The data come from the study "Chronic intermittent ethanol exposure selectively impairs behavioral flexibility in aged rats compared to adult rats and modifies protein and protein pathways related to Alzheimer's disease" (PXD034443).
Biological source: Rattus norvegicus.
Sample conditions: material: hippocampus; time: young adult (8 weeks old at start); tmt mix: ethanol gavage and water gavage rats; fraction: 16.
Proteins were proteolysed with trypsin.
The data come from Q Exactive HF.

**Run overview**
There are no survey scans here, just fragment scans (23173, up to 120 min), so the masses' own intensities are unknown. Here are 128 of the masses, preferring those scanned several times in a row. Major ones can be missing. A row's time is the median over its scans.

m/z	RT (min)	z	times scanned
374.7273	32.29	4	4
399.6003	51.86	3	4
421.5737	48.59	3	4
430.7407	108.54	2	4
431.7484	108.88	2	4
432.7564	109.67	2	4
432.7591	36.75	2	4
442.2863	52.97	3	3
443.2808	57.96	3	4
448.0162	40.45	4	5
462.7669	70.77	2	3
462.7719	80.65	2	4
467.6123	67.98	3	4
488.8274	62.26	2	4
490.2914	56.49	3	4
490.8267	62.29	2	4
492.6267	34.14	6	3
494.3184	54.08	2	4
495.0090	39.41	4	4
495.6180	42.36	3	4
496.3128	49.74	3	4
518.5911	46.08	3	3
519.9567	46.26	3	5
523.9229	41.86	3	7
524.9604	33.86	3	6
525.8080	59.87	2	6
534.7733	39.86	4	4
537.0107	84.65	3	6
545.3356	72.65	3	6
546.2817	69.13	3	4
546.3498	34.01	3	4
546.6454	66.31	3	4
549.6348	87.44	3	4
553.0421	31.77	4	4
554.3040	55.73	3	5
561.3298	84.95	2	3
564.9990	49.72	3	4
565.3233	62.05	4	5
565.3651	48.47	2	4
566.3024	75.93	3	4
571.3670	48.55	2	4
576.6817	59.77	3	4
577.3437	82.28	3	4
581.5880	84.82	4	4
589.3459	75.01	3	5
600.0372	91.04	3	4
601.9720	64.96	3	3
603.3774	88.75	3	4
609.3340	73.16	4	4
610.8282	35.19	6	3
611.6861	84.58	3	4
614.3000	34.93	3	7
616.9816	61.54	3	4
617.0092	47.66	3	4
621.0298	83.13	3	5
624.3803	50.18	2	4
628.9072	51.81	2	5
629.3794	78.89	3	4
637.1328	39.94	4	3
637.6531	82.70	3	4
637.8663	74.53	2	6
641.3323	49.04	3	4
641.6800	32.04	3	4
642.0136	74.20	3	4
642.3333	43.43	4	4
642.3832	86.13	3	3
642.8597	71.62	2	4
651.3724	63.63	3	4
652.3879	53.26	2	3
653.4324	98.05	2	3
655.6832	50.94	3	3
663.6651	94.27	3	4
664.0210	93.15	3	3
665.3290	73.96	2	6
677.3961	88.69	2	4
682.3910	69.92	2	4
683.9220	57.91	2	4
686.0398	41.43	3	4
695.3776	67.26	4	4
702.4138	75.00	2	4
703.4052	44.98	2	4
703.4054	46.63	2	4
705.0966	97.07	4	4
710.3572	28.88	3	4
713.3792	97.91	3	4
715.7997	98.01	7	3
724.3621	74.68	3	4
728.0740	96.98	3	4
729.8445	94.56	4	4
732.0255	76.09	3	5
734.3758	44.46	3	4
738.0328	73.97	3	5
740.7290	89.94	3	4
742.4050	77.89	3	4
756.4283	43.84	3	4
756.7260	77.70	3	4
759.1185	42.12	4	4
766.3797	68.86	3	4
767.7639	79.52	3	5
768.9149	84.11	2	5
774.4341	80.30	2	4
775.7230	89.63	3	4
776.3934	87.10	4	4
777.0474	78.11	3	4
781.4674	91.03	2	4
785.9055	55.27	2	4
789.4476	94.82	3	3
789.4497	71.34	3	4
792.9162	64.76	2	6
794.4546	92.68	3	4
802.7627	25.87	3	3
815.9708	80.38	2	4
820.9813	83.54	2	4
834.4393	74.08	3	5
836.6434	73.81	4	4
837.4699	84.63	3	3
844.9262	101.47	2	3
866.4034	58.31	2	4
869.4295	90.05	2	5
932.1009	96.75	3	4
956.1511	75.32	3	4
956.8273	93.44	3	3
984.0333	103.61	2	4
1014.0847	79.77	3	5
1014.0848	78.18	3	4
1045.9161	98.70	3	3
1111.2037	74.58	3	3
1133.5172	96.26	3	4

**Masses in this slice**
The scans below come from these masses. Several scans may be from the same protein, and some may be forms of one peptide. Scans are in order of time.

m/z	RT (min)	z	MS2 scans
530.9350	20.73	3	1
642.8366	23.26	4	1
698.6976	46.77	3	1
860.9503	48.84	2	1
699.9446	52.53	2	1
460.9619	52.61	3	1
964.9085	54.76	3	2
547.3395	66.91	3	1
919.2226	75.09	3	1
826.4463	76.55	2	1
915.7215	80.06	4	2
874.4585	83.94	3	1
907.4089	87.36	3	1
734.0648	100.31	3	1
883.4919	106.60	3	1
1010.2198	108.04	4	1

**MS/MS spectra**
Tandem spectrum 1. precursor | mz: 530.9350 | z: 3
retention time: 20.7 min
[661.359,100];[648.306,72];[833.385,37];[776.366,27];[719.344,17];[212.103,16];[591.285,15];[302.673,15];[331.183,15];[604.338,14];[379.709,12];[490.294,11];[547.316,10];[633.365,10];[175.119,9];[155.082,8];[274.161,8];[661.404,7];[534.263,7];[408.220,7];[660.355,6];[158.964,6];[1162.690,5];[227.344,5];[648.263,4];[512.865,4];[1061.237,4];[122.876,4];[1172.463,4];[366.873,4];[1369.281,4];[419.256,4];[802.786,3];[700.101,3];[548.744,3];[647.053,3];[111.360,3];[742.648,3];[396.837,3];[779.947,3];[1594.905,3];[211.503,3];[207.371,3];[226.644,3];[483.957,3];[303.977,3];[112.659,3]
Assigned peaks:
175.119	y1
534.263	y5
591.285	y6
648.306	y7
719.344	y8
776.366	y9
833.385	y10
419.256	b2
490.294	b3
547.316	b4
604.338	b5
661.359	b6
633.365	a6
155.082	int. GP
212.103	int. GGP
Assignment: (+304.21)-GGAGGGPGGAGGGSSQR, 99%
Protein: Phosphofurin acidic cluster sorting protein 1 (Pacs1, O88588)

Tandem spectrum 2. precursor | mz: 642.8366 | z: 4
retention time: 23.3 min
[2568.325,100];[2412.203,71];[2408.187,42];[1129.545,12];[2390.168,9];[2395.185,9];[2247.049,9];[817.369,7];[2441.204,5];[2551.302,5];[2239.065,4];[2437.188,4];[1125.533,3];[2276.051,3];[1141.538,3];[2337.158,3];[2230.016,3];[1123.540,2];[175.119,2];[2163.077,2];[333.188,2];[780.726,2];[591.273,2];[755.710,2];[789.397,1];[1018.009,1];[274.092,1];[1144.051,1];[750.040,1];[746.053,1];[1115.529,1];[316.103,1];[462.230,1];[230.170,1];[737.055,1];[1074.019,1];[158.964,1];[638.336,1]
Assigned peaks:
175.119	y1
333.188	y3
462.230	y4
591.273	y5
817.369	y7
1018.009	y15++
2163.077	y16
746.053	b14+++
638.336	precursor-H2O++++
2568.325	precursor
Assignment: (+304.21)-TQSNNAENK(+304.21)RPEEETGR, 90%
Protein: Serine/threonine-protein kinase MARK2 (Mark2, O08679)

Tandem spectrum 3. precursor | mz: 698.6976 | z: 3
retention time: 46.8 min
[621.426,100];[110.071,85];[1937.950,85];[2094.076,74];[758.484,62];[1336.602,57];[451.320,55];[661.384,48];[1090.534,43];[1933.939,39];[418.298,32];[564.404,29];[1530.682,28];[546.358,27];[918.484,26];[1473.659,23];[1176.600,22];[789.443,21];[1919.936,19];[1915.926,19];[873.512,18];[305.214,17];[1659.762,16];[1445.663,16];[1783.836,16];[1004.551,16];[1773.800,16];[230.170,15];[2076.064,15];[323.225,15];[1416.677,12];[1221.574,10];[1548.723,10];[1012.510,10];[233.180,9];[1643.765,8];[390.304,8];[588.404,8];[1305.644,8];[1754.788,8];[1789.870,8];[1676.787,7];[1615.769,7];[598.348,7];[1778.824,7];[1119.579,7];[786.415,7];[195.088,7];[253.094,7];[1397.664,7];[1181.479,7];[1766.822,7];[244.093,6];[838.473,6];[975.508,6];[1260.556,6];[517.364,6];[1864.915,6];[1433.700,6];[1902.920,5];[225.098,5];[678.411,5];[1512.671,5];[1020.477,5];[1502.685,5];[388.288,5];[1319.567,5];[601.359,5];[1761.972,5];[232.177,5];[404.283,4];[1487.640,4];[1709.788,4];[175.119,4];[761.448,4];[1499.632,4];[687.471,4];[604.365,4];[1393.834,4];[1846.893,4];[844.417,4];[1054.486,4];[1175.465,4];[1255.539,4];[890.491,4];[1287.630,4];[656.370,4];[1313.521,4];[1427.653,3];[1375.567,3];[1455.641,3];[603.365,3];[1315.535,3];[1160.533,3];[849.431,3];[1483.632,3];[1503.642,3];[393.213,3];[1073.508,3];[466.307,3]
Assigned peaks:
451.320	y1
564.404	y2
621.426	y3
758.484	y4
873.512	y5
1004.551	y6
1119.579	y7
1176.600	y8
1305.644	y9
1433.700	y10
1548.723	y11
1676.787	y12
418.298	b1
546.358	b2
661.384	b3
789.443	b4
918.484	b5
975.508	b6
1090.534	b7
1221.574	b8
1336.602	b9
1473.659	b10
1530.682	b11
1643.765	b12
1287.630	y9-H2O
1416.677	y10-NH3
1659.762	y12-NH3
1073.508	b7-NH3
1319.567	b9-NH3
1455.641	b10-H2O
1512.671	b11-H2O
390.304	a1
761.448	a4
890.491	a5
1445.663	a10
1502.685	a11
1615.769	a12
2094.076	precursor
195.088	int. HG
225.098	int. DH-CO
244.093	int. QD
253.094	int. DH
110.071	immonium H
305.214	whole tag
Assignment: (+304.21)-LQDQEGDMDHGLK(+304.21), 99%
Protein: Microtubule-associated protein tau (Mapt, P19332)

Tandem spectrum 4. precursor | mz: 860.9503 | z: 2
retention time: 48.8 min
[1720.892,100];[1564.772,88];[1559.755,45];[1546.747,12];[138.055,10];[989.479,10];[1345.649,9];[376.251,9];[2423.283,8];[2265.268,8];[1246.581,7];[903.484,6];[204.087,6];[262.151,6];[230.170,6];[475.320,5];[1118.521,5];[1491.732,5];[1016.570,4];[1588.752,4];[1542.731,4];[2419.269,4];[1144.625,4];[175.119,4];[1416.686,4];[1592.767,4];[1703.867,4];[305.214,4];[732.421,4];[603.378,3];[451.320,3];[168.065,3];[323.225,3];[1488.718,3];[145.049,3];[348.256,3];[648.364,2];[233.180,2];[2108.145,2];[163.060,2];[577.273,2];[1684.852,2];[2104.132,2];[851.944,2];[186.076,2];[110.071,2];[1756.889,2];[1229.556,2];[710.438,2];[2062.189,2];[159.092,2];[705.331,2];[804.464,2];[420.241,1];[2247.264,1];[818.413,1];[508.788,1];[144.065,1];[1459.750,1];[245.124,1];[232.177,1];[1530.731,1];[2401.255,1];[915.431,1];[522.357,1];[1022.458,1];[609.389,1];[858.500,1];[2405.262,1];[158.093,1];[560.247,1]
Assigned peaks:
175.119	y1
262.151	y2
577.273	y4
705.331	y5
818.413	y6
989.479	y8
1118.521	y9
1246.581	y10
1345.649	y11
376.251	b1
475.320	b2
603.378	b3
732.421	b4
903.484	b6
1016.570	b7
1144.625	b8
1459.750	b10
158.093	y1-NH3
245.124	y2-NH3
560.247	y4-NH3
915.431	y7-NH3
1229.556	y10-NH3
348.256	a1
851.944	precursor-H2O++
1720.892	precursor
159.092	immonium W
305.214	whole tag
Assignment: (+304.21)-AVQEGNIQWESR, 99%
Protein: F-box protein 42 (Fbxo42, D4AE47)

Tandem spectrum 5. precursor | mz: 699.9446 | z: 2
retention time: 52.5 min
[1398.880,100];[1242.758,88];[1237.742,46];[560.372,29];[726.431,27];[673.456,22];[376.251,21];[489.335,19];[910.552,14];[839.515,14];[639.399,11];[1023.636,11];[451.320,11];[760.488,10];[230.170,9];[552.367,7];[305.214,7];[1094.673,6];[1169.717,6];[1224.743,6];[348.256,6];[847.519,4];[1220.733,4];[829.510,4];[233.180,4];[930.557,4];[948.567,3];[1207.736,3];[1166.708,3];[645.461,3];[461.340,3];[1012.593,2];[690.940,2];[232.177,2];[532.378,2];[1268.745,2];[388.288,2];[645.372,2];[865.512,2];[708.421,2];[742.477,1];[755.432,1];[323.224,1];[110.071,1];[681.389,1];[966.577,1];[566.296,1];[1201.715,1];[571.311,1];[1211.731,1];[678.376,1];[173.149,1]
Assigned peaks:
451.320	y1
552.367	y2
639.399	y3
726.431	y4
839.515	y5
910.552	y6
1023.636	y7
376.251	b1
489.335	b2
560.372	b3
673.456	b4
760.488	b5
847.519	b6
948.567	b7
708.421	y4-H2O
742.477	b5-H2O
829.510	b6-H2O
930.557	b7-H2O
348.256	a1
461.340	a2
532.378	a3
645.461	a4
690.940	precursor-H2O++
1398.880	precursor
305.214	whole tag
Assignment: (+304.21)-ALAISSTK(+304.21), 99%
Protein: 3-oxoacyl-[acyl-carrier-protein] synthase, mitochondrial (Oxsm, G3V6R7)

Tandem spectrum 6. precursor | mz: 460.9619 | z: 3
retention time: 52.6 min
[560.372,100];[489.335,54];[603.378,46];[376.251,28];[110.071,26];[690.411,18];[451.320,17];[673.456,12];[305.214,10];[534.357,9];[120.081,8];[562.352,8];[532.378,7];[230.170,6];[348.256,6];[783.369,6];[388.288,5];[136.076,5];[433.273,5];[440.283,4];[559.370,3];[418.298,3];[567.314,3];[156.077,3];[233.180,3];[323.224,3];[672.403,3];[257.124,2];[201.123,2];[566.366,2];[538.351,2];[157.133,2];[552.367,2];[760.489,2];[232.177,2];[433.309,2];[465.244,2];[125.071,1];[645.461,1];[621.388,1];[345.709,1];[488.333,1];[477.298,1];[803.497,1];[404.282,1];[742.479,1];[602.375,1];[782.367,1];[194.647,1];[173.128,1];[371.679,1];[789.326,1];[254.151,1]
Assigned peaks:
451.320	y1
552.367	y2
621.388	y3
376.251	b1
489.335	b2
560.372	b3
673.456	b4
760.489	b5
433.309	y1-H2O
534.357	y2-H2O
603.378	y3-H2O
690.411	y4-H2O
345.709	y4-H2O++
803.497	y5-H2O
742.479	b5-H2O
348.256	a1
532.378	a3
645.461	a4
173.128	int. IS-CO
201.123	int. IS
305.214	whole tag
Assignment: (+304.21)-ALAISS(-18.01)TK(+304.21), 50%; or (+304.21)-ALAISST(-18.01)K(+304.21), 35%
Protein: 3-oxoacyl-[acyl-carrier-protein] synthase, mitochondrial (Oxsm, G3V6R7)

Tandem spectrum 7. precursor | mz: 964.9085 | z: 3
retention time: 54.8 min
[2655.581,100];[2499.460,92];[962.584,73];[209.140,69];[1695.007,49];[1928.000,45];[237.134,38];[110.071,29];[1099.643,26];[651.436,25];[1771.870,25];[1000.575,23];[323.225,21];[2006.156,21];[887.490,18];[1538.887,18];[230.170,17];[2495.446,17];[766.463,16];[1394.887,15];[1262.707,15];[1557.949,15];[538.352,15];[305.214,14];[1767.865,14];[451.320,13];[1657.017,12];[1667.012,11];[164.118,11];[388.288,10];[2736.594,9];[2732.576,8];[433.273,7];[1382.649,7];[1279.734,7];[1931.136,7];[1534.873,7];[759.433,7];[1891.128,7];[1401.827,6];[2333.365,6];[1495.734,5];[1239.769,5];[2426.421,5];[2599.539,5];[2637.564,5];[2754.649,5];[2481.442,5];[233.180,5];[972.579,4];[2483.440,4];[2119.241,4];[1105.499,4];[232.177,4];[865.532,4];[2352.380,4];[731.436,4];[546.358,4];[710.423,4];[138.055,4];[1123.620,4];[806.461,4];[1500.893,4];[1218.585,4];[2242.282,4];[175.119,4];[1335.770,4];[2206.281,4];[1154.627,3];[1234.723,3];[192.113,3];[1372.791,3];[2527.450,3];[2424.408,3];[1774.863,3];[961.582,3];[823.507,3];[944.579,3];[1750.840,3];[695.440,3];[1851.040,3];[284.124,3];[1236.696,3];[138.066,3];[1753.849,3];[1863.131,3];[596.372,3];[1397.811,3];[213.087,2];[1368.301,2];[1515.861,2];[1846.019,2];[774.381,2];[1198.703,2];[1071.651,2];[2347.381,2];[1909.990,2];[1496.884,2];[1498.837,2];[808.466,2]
Assigned peaks:
451.320	y1
538.352	y2
651.436	y3
766.463	y4
865.532	y5
433.273	y5++
962.584	y6
1394.887	y7
1557.949	y8
1657.017	y9
2352.380	y17
1123.620	b9
1236.696	b10
1335.770	b11
1498.837	b12
1931.136	b13
2242.282	b16
944.579	y6-H2O
2424.408	b18-H2O
695.440	int. VYK(+304.21)
110.071	immonium H
305.214	whole tag
Assignment: (+304.21)-HVPGGGSVQIVYK(+304.21)PVDLSK(+304.21), 99%
Protein: a variant or close relative of Microtubule-associated protein tau (Mapt, P19332)

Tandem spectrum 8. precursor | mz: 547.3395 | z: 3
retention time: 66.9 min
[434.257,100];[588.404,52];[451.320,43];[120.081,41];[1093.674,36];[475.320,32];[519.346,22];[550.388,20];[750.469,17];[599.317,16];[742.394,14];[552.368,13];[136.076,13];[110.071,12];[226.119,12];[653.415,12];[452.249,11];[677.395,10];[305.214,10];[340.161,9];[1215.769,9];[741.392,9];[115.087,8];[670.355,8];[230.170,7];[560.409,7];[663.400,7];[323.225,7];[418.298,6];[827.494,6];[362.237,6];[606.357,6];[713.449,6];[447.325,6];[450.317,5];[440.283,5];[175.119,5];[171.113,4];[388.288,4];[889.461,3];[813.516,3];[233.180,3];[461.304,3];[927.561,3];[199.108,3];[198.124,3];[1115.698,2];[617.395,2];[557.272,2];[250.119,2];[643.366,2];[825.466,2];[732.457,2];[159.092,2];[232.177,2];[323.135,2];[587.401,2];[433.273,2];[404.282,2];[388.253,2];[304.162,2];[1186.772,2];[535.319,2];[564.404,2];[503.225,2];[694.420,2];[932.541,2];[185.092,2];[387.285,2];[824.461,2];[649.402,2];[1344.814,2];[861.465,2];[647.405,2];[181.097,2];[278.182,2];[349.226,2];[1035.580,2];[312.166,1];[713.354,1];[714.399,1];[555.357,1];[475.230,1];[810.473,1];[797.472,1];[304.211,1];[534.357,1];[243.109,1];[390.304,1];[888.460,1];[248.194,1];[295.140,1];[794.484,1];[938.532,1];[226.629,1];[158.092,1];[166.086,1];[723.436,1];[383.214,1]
Assigned peaks:
451.320	y1
550.388	y2
713.449	y3
827.494	y4
362.237	b1
475.320	b2
588.404	b3
813.516	b5
927.561	b6
810.473	y4-NH3
938.532	y5-NH3
1035.580	y6-NH3
447.325	a2
560.409	a3
340.161	int. PQN
503.225	int. PQNY
136.076	immonium Y
305.214	whole tag
Assignment: (+304.21)-GLIPQNYVK(+304.21), 99%
Protein: Rho GTPase-activating protein 10 (Arhgap10, A6IYL0)
Apparently also in the isolation window: (+304.21)-M(+15.99)FAAFPTTK(+304.21), 3+, precursor 546.65. Ions: y2 552.368, b2 599.317, y3 653.415, b3 670.355, b4 741.392, y4 750.469, b5 888.460

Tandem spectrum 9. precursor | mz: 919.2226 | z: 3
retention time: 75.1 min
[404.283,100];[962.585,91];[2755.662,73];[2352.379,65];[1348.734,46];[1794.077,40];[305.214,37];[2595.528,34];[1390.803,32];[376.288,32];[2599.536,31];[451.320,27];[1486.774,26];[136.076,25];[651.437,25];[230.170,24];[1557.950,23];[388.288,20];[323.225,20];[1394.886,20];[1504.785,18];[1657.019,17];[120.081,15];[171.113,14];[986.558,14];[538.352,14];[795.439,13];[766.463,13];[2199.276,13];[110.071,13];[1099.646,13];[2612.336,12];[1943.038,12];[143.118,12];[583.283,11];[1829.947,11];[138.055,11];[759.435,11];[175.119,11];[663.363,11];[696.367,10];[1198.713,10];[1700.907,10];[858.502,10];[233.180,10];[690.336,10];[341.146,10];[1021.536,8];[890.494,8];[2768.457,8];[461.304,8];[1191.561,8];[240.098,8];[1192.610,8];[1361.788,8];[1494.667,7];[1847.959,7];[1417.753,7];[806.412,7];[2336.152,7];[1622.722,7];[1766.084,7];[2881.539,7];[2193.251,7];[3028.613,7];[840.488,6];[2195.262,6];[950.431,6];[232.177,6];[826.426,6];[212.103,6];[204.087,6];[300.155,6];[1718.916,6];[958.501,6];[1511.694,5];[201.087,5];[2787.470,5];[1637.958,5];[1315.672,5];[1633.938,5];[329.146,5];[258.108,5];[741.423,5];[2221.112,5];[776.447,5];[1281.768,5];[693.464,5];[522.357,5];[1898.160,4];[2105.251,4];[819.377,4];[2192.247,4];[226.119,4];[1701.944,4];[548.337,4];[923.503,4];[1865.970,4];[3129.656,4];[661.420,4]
Against scan 7, this peptide measures about 137.06 Da lighter. Recurring here: that scan's y2, y3, y4, y6, y7, y8, y9 and y17. Shifted by that mass: that scan's b9 to 986.558 (b8 here), b10 to 1099.646 (b9 here), b11 to 1198.713 (b10 here), b12 to 1361.788 (b11 here), b13 to 1794.077 (b12 here).
Assigned peaks:
451.320	y1
538.352	y2
651.437	y3
766.463	y4
962.585	y6
1394.886	y7
1557.950	y8
1657.019	y9
1898.160	y11
2352.379	y17
404.283	b1
759.435	b6
858.502	b7
986.558	b8
1099.646	b9
1198.713	b10
1361.788	b11
1794.077	b12
741.423	b6-H2O
840.488	b7-H2O
376.288	a1
1766.084	a12
2755.662	precursor
212.103	int. PGG
136.076	immonium Y
305.214	whole tag
Assignment: (+304.21)-VPGGGSVQIVYK(+304.21)PVDLSK(+304.21), 99%
Protein: a variant or close relative of Microtubule-associated protein tau (Mapt, P19332)

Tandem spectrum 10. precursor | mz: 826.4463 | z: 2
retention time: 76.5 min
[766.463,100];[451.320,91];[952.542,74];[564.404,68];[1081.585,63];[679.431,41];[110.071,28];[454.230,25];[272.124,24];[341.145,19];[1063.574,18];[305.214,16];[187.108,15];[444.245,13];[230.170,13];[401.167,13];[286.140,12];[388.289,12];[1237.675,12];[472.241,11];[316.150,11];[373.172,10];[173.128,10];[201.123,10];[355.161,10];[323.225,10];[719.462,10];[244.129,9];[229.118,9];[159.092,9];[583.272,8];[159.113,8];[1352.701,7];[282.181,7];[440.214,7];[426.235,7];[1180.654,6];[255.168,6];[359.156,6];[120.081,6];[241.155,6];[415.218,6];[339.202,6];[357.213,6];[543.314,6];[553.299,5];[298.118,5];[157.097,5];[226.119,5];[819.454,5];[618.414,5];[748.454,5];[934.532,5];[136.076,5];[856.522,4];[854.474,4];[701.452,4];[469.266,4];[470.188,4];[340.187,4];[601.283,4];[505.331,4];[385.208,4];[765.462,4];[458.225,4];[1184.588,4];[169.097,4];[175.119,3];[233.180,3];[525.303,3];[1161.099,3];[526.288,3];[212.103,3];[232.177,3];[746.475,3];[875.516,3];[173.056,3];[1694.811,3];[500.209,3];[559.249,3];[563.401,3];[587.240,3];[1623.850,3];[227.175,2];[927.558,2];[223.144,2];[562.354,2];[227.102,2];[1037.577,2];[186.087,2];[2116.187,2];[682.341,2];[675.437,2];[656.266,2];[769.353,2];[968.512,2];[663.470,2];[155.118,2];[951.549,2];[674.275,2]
Assigned peaks:
451.320	y1
564.404	y2
679.431	y3
766.463	y4
952.542	y5
1081.585	y6
1180.654	y7
1237.675	y8
1352.701	y9
187.108	b2
415.218	b4
472.241	b5
748.454	y4-H2O
934.532	y5-H2O
1063.574	y6-H2O
169.097	b2-H2O
282.181	b3-H2O
454.230	b5-H2O
553.299	b6-H2O
682.341	b7-H2O
159.113	a2
444.245	a5
157.097	int. GV
173.056	int. DG
173.128	int. SI-CO
201.123	int. SI
229.118	int. ID
272.124	int. DGV
286.140	int. IDG
316.150	int. SID
373.172	int. SIDG
385.208	int. IDGV
401.167	int. DGVE
159.092	immonium W
305.214	whole tag
Assignment: VSIDGVEWSDIK(+304.21), 99%
Protein: Phosphofurin acidic cluster sorting protein 1 (Pacs1, O88588)

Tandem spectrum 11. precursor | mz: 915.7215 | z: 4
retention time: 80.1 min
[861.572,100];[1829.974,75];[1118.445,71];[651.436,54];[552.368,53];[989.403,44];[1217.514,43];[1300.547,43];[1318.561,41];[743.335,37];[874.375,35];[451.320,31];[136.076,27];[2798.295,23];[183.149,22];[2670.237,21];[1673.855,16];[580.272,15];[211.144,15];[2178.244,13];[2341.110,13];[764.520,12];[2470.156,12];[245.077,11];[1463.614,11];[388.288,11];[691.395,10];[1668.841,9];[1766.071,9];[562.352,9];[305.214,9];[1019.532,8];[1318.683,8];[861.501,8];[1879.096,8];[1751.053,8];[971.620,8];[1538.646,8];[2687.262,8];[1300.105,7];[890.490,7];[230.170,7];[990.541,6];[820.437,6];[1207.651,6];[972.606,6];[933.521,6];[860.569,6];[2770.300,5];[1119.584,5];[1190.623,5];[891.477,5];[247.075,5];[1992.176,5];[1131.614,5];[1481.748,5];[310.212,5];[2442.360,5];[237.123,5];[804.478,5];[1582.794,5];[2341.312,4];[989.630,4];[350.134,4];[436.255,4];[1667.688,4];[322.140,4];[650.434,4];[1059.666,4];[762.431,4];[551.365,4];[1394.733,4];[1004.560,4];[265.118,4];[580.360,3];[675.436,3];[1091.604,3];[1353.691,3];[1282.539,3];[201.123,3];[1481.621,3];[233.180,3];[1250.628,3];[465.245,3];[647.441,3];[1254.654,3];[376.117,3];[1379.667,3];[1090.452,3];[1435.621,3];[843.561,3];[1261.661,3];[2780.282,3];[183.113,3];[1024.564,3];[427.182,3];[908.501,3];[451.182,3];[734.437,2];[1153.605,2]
Assigned peaks:
451.320	y1
552.368	y2
651.436	y3
764.520	y4
861.572	y5
989.630	y6
1751.053	y10
465.245	b1
580.272	b2
743.335	b3
874.375	b4
989.403	b5
1118.445	b6
1217.514	b7
1318.561	b8
1481.621	b9
1538.646	b10
1667.688	b11
843.561	y5-H2O
971.620	y6-H2O
972.606	y6-NH3
1300.547	b8-H2O
1463.614	b9-H2O
1090.452	a6
183.113	int. VT-H2O
183.149	int. PI-CO
201.123	int. VT
211.144	int. PI
237.123	int. TY-CO
245.077	int. DE
247.075	int. MD
265.118	int. TY
310.212	int. PIV
322.140	int. TYG
350.134	int. YGE
376.117	int. MDE
451.182	int. TYGE
562.352	int. EK(+304.21)
675.436	int. LEK(+304.21)
691.395	int. EK(+304.21)E
762.431	int. K(+304.21)EEA
804.478	int. ELEK(+304.21)
820.437	int. EK(+304.21)EE
136.076	immonium Y
305.214	whole tag
Assignment: (+304.21)-C(+57.02)DYMDEVTYGELEK(+304.21)EEAQPIVTK(+304.21), 99%
Protein: Heterogeneous nuclear ribonucleoprotein U-like protein 2 (Hnrnpul2, A6HZV0)

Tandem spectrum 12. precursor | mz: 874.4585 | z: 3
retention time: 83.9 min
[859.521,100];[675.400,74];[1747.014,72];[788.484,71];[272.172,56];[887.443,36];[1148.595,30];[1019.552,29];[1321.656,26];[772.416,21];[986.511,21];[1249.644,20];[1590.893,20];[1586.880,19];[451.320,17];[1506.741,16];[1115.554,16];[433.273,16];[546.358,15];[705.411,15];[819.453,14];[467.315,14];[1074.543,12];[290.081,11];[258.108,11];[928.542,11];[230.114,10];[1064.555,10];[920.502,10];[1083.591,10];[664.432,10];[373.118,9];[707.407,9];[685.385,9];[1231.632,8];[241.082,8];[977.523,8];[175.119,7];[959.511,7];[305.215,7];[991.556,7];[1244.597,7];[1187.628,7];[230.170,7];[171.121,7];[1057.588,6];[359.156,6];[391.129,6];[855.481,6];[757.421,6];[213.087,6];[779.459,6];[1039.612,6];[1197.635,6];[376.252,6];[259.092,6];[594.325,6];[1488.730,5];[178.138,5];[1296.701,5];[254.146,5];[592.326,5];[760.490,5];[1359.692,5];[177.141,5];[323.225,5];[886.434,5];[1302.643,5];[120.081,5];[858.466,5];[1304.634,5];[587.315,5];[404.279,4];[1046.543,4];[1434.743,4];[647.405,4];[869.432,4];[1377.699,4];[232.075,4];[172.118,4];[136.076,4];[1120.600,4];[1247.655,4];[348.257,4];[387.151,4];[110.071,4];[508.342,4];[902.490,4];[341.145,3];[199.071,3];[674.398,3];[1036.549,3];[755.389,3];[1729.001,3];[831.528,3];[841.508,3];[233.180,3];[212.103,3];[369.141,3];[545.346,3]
Assigned peaks:
175.119	y1
272.172	y2
587.315	y5
757.421	y7
858.466	y8
1074.543	y10
1187.628	y11
592.326	b3
705.411	b4
819.453	b5
920.502	b6
977.523	b7
1064.555	b8
1321.656	b10
1434.743	b11
902.490	b6-H2O
959.511	b7-H2O
1046.543	b8-H2O
1304.634	b10-NH3
305.215	whole tag
Assignment: (+304.21)-ETGINTGSQELLSETGISLDPR, 99%
Protein: Inhibitor of nuclear factor kappa-B kinase subunit alpha (Chuk, A6JHE8)

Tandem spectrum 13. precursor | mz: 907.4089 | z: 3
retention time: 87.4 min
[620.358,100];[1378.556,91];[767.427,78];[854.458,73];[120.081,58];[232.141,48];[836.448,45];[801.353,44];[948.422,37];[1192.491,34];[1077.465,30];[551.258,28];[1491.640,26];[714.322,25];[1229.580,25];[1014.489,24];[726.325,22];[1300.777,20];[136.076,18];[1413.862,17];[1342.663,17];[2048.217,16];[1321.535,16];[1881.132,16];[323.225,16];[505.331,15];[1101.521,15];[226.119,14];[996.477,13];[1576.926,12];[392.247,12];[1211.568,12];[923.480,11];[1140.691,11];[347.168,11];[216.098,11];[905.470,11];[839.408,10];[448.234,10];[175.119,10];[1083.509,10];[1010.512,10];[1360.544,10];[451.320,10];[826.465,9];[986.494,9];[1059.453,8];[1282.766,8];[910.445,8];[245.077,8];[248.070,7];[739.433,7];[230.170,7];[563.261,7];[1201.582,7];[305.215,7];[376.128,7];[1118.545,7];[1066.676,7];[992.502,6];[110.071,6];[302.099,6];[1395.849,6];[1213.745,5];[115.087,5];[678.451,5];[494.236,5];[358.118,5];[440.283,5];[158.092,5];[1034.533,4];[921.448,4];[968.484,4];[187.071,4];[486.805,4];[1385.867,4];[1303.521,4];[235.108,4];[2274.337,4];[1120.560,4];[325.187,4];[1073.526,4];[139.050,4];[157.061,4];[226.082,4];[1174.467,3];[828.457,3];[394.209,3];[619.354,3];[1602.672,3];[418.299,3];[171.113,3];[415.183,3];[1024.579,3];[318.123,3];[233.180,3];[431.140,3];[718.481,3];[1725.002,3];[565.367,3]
Assigned peaks:
175.119	y1
232.141	y2
347.168	y3
494.236	y4
551.258	y5
714.322	y6
801.353	y7
948.422	y8
1077.465	y9
1192.491	y10
1321.535	y11
1378.556	y12
1491.640	y13
392.247	b1
505.331	b2
620.358	b3
767.427	b4
854.458	b5
1014.489	b6
1101.521	b7
1229.580	b8
1342.663	b9
158.092	y1-NH3
1059.453	y9-H2O
1303.521	y11-H2O
1360.544	y12-H2O
1602.672	y14-NH3
836.448	b5-H2O
996.477	b6-H2O
1083.509	b7-H2O
1211.568	b8-H2O
739.433	a4
826.465	a5
986.494	a6
1073.526	a7
1201.582	a8
171.113	int. LG
187.071	int. GE
216.098	int. SQ
235.108	int. FS
245.077	int. ED
248.070	int. SC(+57.02)
302.099	int. GED
358.118	int. C(+57.02)SQ-H2O
376.128	int. C(+57.02)SQ
415.183	int. LGED
431.140	int. GEDE
120.081	immonium F
136.076	immonium Y
305.215	whole tag
Assignment: (+304.21)-SIDFSC(+57.02)SQLGEDEFSYGFDGR, 99%
Protein: Heterogeneous nuclear ribonucleoprotein U-like protein 2 (Hnrnpul2, A6HZV0)

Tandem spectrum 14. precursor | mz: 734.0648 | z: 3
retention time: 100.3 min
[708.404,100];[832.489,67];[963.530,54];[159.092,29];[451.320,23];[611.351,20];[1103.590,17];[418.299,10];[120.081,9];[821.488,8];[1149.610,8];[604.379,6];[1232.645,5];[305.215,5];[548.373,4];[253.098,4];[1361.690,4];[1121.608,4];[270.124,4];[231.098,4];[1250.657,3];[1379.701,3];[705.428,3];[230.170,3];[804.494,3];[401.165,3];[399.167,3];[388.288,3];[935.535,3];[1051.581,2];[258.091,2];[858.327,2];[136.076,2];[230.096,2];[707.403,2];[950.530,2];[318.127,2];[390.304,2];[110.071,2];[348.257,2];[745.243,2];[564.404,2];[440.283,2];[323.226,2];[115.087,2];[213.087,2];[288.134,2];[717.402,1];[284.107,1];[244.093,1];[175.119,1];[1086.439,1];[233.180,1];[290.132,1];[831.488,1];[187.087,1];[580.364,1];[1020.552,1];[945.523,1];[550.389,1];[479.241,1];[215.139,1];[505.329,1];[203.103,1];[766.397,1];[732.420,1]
Assigned peaks:
451.320	y1
611.351	y2
708.404	y3
821.488	y4
950.530	y5
1051.581	y6
418.299	b1
604.379	b2
832.489	b4
963.530	b5
1149.610	b6
1250.657	b7
1379.701	b8
945.523	b5-H2O
1232.645	b7-H2O
1361.690	b8-H2O
390.304	a1
705.428	a3
804.494	a4
935.535	a5
1121.608	a6
203.103	int. TE-CO
213.087	int. TE-H2O
230.096	int. PC(+57.02)-CO
231.098	int. TE
258.091	int. PC(+57.02)
270.124	int. WT-H2O
288.134	int. WT
290.132	int. MW-CO
318.127	int. MW
159.092	immonium W
305.215	whole tag
Assignment: (+304.21)-LWEVMWTELPC(+57.02)K(+304.21), 99%
Protein: TBC1 domain family, member 15 (Tbc1d15, F7EZ89)

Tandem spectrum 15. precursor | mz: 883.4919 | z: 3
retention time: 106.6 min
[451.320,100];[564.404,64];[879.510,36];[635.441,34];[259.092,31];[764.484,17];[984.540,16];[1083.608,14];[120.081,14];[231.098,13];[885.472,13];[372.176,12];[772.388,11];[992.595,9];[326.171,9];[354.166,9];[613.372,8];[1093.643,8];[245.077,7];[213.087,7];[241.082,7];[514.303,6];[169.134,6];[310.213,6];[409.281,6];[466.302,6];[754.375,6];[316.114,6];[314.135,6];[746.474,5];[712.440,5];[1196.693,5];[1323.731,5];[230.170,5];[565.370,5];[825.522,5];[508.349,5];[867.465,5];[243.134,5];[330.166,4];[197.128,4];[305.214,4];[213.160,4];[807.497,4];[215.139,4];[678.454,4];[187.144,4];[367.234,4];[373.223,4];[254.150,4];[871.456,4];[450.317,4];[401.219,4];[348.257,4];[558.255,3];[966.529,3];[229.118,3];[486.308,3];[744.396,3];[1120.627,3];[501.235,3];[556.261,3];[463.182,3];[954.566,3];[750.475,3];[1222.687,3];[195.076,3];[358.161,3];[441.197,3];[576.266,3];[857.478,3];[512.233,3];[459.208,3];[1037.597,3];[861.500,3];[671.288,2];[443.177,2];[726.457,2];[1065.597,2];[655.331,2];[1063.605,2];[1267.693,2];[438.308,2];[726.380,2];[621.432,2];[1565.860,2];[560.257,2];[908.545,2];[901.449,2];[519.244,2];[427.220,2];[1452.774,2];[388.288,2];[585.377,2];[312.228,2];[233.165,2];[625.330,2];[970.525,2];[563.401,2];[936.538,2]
Assigned peaks:
451.320	y1
564.404	y2
635.441	y3
764.484	y4
879.510	y5
992.595	y6
1093.643	y7
1222.687	y8
1323.731	y9
1452.774	y10
1565.860	y11
259.092	b2
372.176	b3
519.244	b4
576.266	b5
772.388	b7
885.472	b8
984.540	b9
1083.608	b10
1196.693	b11
746.474	y4-H2O
861.500	y5-H2O
241.082	b2-H2O
354.166	b3-H2O
501.235	b4-H2O
558.255	b5-H2O
754.375	b7-H2O
867.465	b8-H2O
966.529	b9-H2O
231.098	a2
744.396	a7
857.478	a8
169.134	int. PV-CO
187.144	int. TL-CO
197.128	int. PV
213.160	int. VL
215.139	int. TL
229.118	int. LD
243.134	int. EI
245.077	int. DE
254.150	int. GPV
310.213	int. PVL
312.228	int. VLV
316.114	int. DEA
330.166	int. TLD
358.161	int. LDE
367.234	int. GPVL
401.219	int. FGPV
409.281	int. PVLV
459.208	int. ETLD
508.349	int. PVLVV
621.432	int. PVLVVL
120.081	immonium F
305.214	whole tag
Assignment: EEIFGPVLVVLETETLDEAIK(+304.21), 99%
Protein: Methylmalonate-semialdehyde/malonate-semialdehyde dehydrogenase [acylating], mitochondrial (Aldh6a1, Q02253)

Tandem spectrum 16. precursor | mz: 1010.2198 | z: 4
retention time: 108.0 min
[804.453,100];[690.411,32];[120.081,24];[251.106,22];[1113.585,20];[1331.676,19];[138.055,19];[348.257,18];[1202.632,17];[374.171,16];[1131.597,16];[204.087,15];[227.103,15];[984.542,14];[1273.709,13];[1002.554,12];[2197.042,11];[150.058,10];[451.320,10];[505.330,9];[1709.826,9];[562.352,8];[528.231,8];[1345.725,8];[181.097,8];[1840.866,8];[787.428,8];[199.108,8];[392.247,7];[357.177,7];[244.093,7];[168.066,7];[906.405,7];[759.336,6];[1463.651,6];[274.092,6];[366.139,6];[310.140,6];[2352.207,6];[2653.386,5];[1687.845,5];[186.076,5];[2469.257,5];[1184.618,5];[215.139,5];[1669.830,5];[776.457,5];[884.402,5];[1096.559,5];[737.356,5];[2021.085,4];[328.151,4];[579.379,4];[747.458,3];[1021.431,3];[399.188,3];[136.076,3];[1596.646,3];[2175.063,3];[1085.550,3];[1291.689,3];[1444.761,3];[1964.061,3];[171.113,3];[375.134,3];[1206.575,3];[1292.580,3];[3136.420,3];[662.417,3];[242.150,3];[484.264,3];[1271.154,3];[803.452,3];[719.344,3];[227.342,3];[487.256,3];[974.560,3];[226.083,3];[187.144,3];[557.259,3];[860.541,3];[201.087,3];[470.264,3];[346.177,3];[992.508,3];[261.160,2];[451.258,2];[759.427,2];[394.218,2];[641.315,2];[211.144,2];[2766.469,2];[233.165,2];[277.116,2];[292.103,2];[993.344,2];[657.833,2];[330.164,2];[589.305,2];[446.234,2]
Assigned peaks: no ion series assigned
Assignment: unidentified

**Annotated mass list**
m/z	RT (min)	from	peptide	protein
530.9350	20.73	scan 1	(+304.21)-GGAGGGPGGAGGGSSQR	Pacs1
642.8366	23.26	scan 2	(+304.21)-TQSNNAENK(+304.21)RPEEETGR	Mark2
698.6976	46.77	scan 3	(+304.21)-LQDQEGDMDHGLK(+304.21)	Mapt
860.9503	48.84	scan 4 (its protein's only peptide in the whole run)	(+304.21)-AVQEGNIQWESR	Fbxo42 (rests on one peptide)
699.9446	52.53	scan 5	(+304.21)-ALAISSTK(+304.21)	Oxsm
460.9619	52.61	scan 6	(+304.21)-ALAISS(-18.01)TK(+304.21) (site uncertain)	Oxsm
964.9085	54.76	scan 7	(+304.21)-HVPGGGSVQIVYK(+304.21)PVDLSK(+304.21)	a variant or close relative of Mapt
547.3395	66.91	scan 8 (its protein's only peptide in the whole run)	(+304.21)-GLIPQNYVK(+304.21)	Arhgap10 (rests on one peptide)
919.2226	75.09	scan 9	(+304.21)-VPGGGSVQIVYK(+304.21)PVDLSK(+304.21)	a variant or close relative of Mapt
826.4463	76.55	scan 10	VSIDGVEWSDIK(+304.21)	Pacs1
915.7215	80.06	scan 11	(+304.21)-C(+57.02)DYMDEVTYGELEK(+304.21)EEAQPIVTK(+304.21)	Hnrnpul2
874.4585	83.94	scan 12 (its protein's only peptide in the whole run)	(+304.21)-ETGINTGSQELLSETGISLDPR	Chuk (rests on one peptide)
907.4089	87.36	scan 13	(+304.21)-SIDFSC(+57.02)SQLGEDEFSYGFDGR	Hnrnpul2
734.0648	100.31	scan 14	(+304.21)-LWEVMWTELPC(+57.02)K(+304.21)	Tbc1d15
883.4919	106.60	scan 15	EEIFGPVLVVLETETLDEAIK(+304.21)	Aldh6a1
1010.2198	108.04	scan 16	not assigned	-

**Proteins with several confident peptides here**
- Scans 1 and 10: 2 peptides of Phosphofurin acidic cluster sorting protein 1 (Pacs1, O88588). These scans cover residues 5-21 and 924-935 of its 961 residues.
- Scans 3, 7 and 9: 3 peptides of Microtubule-associated protein tau (Mapt, P19332) or of its close relatives.
- Scans 11 and 13: 2 peptides of Heterogeneous nuclear ribonucleoprotein U-like protein 2 (Hnrnpul2, A6HZV0). These scans cover residues 330-350 and 613-635 of its 758 residues.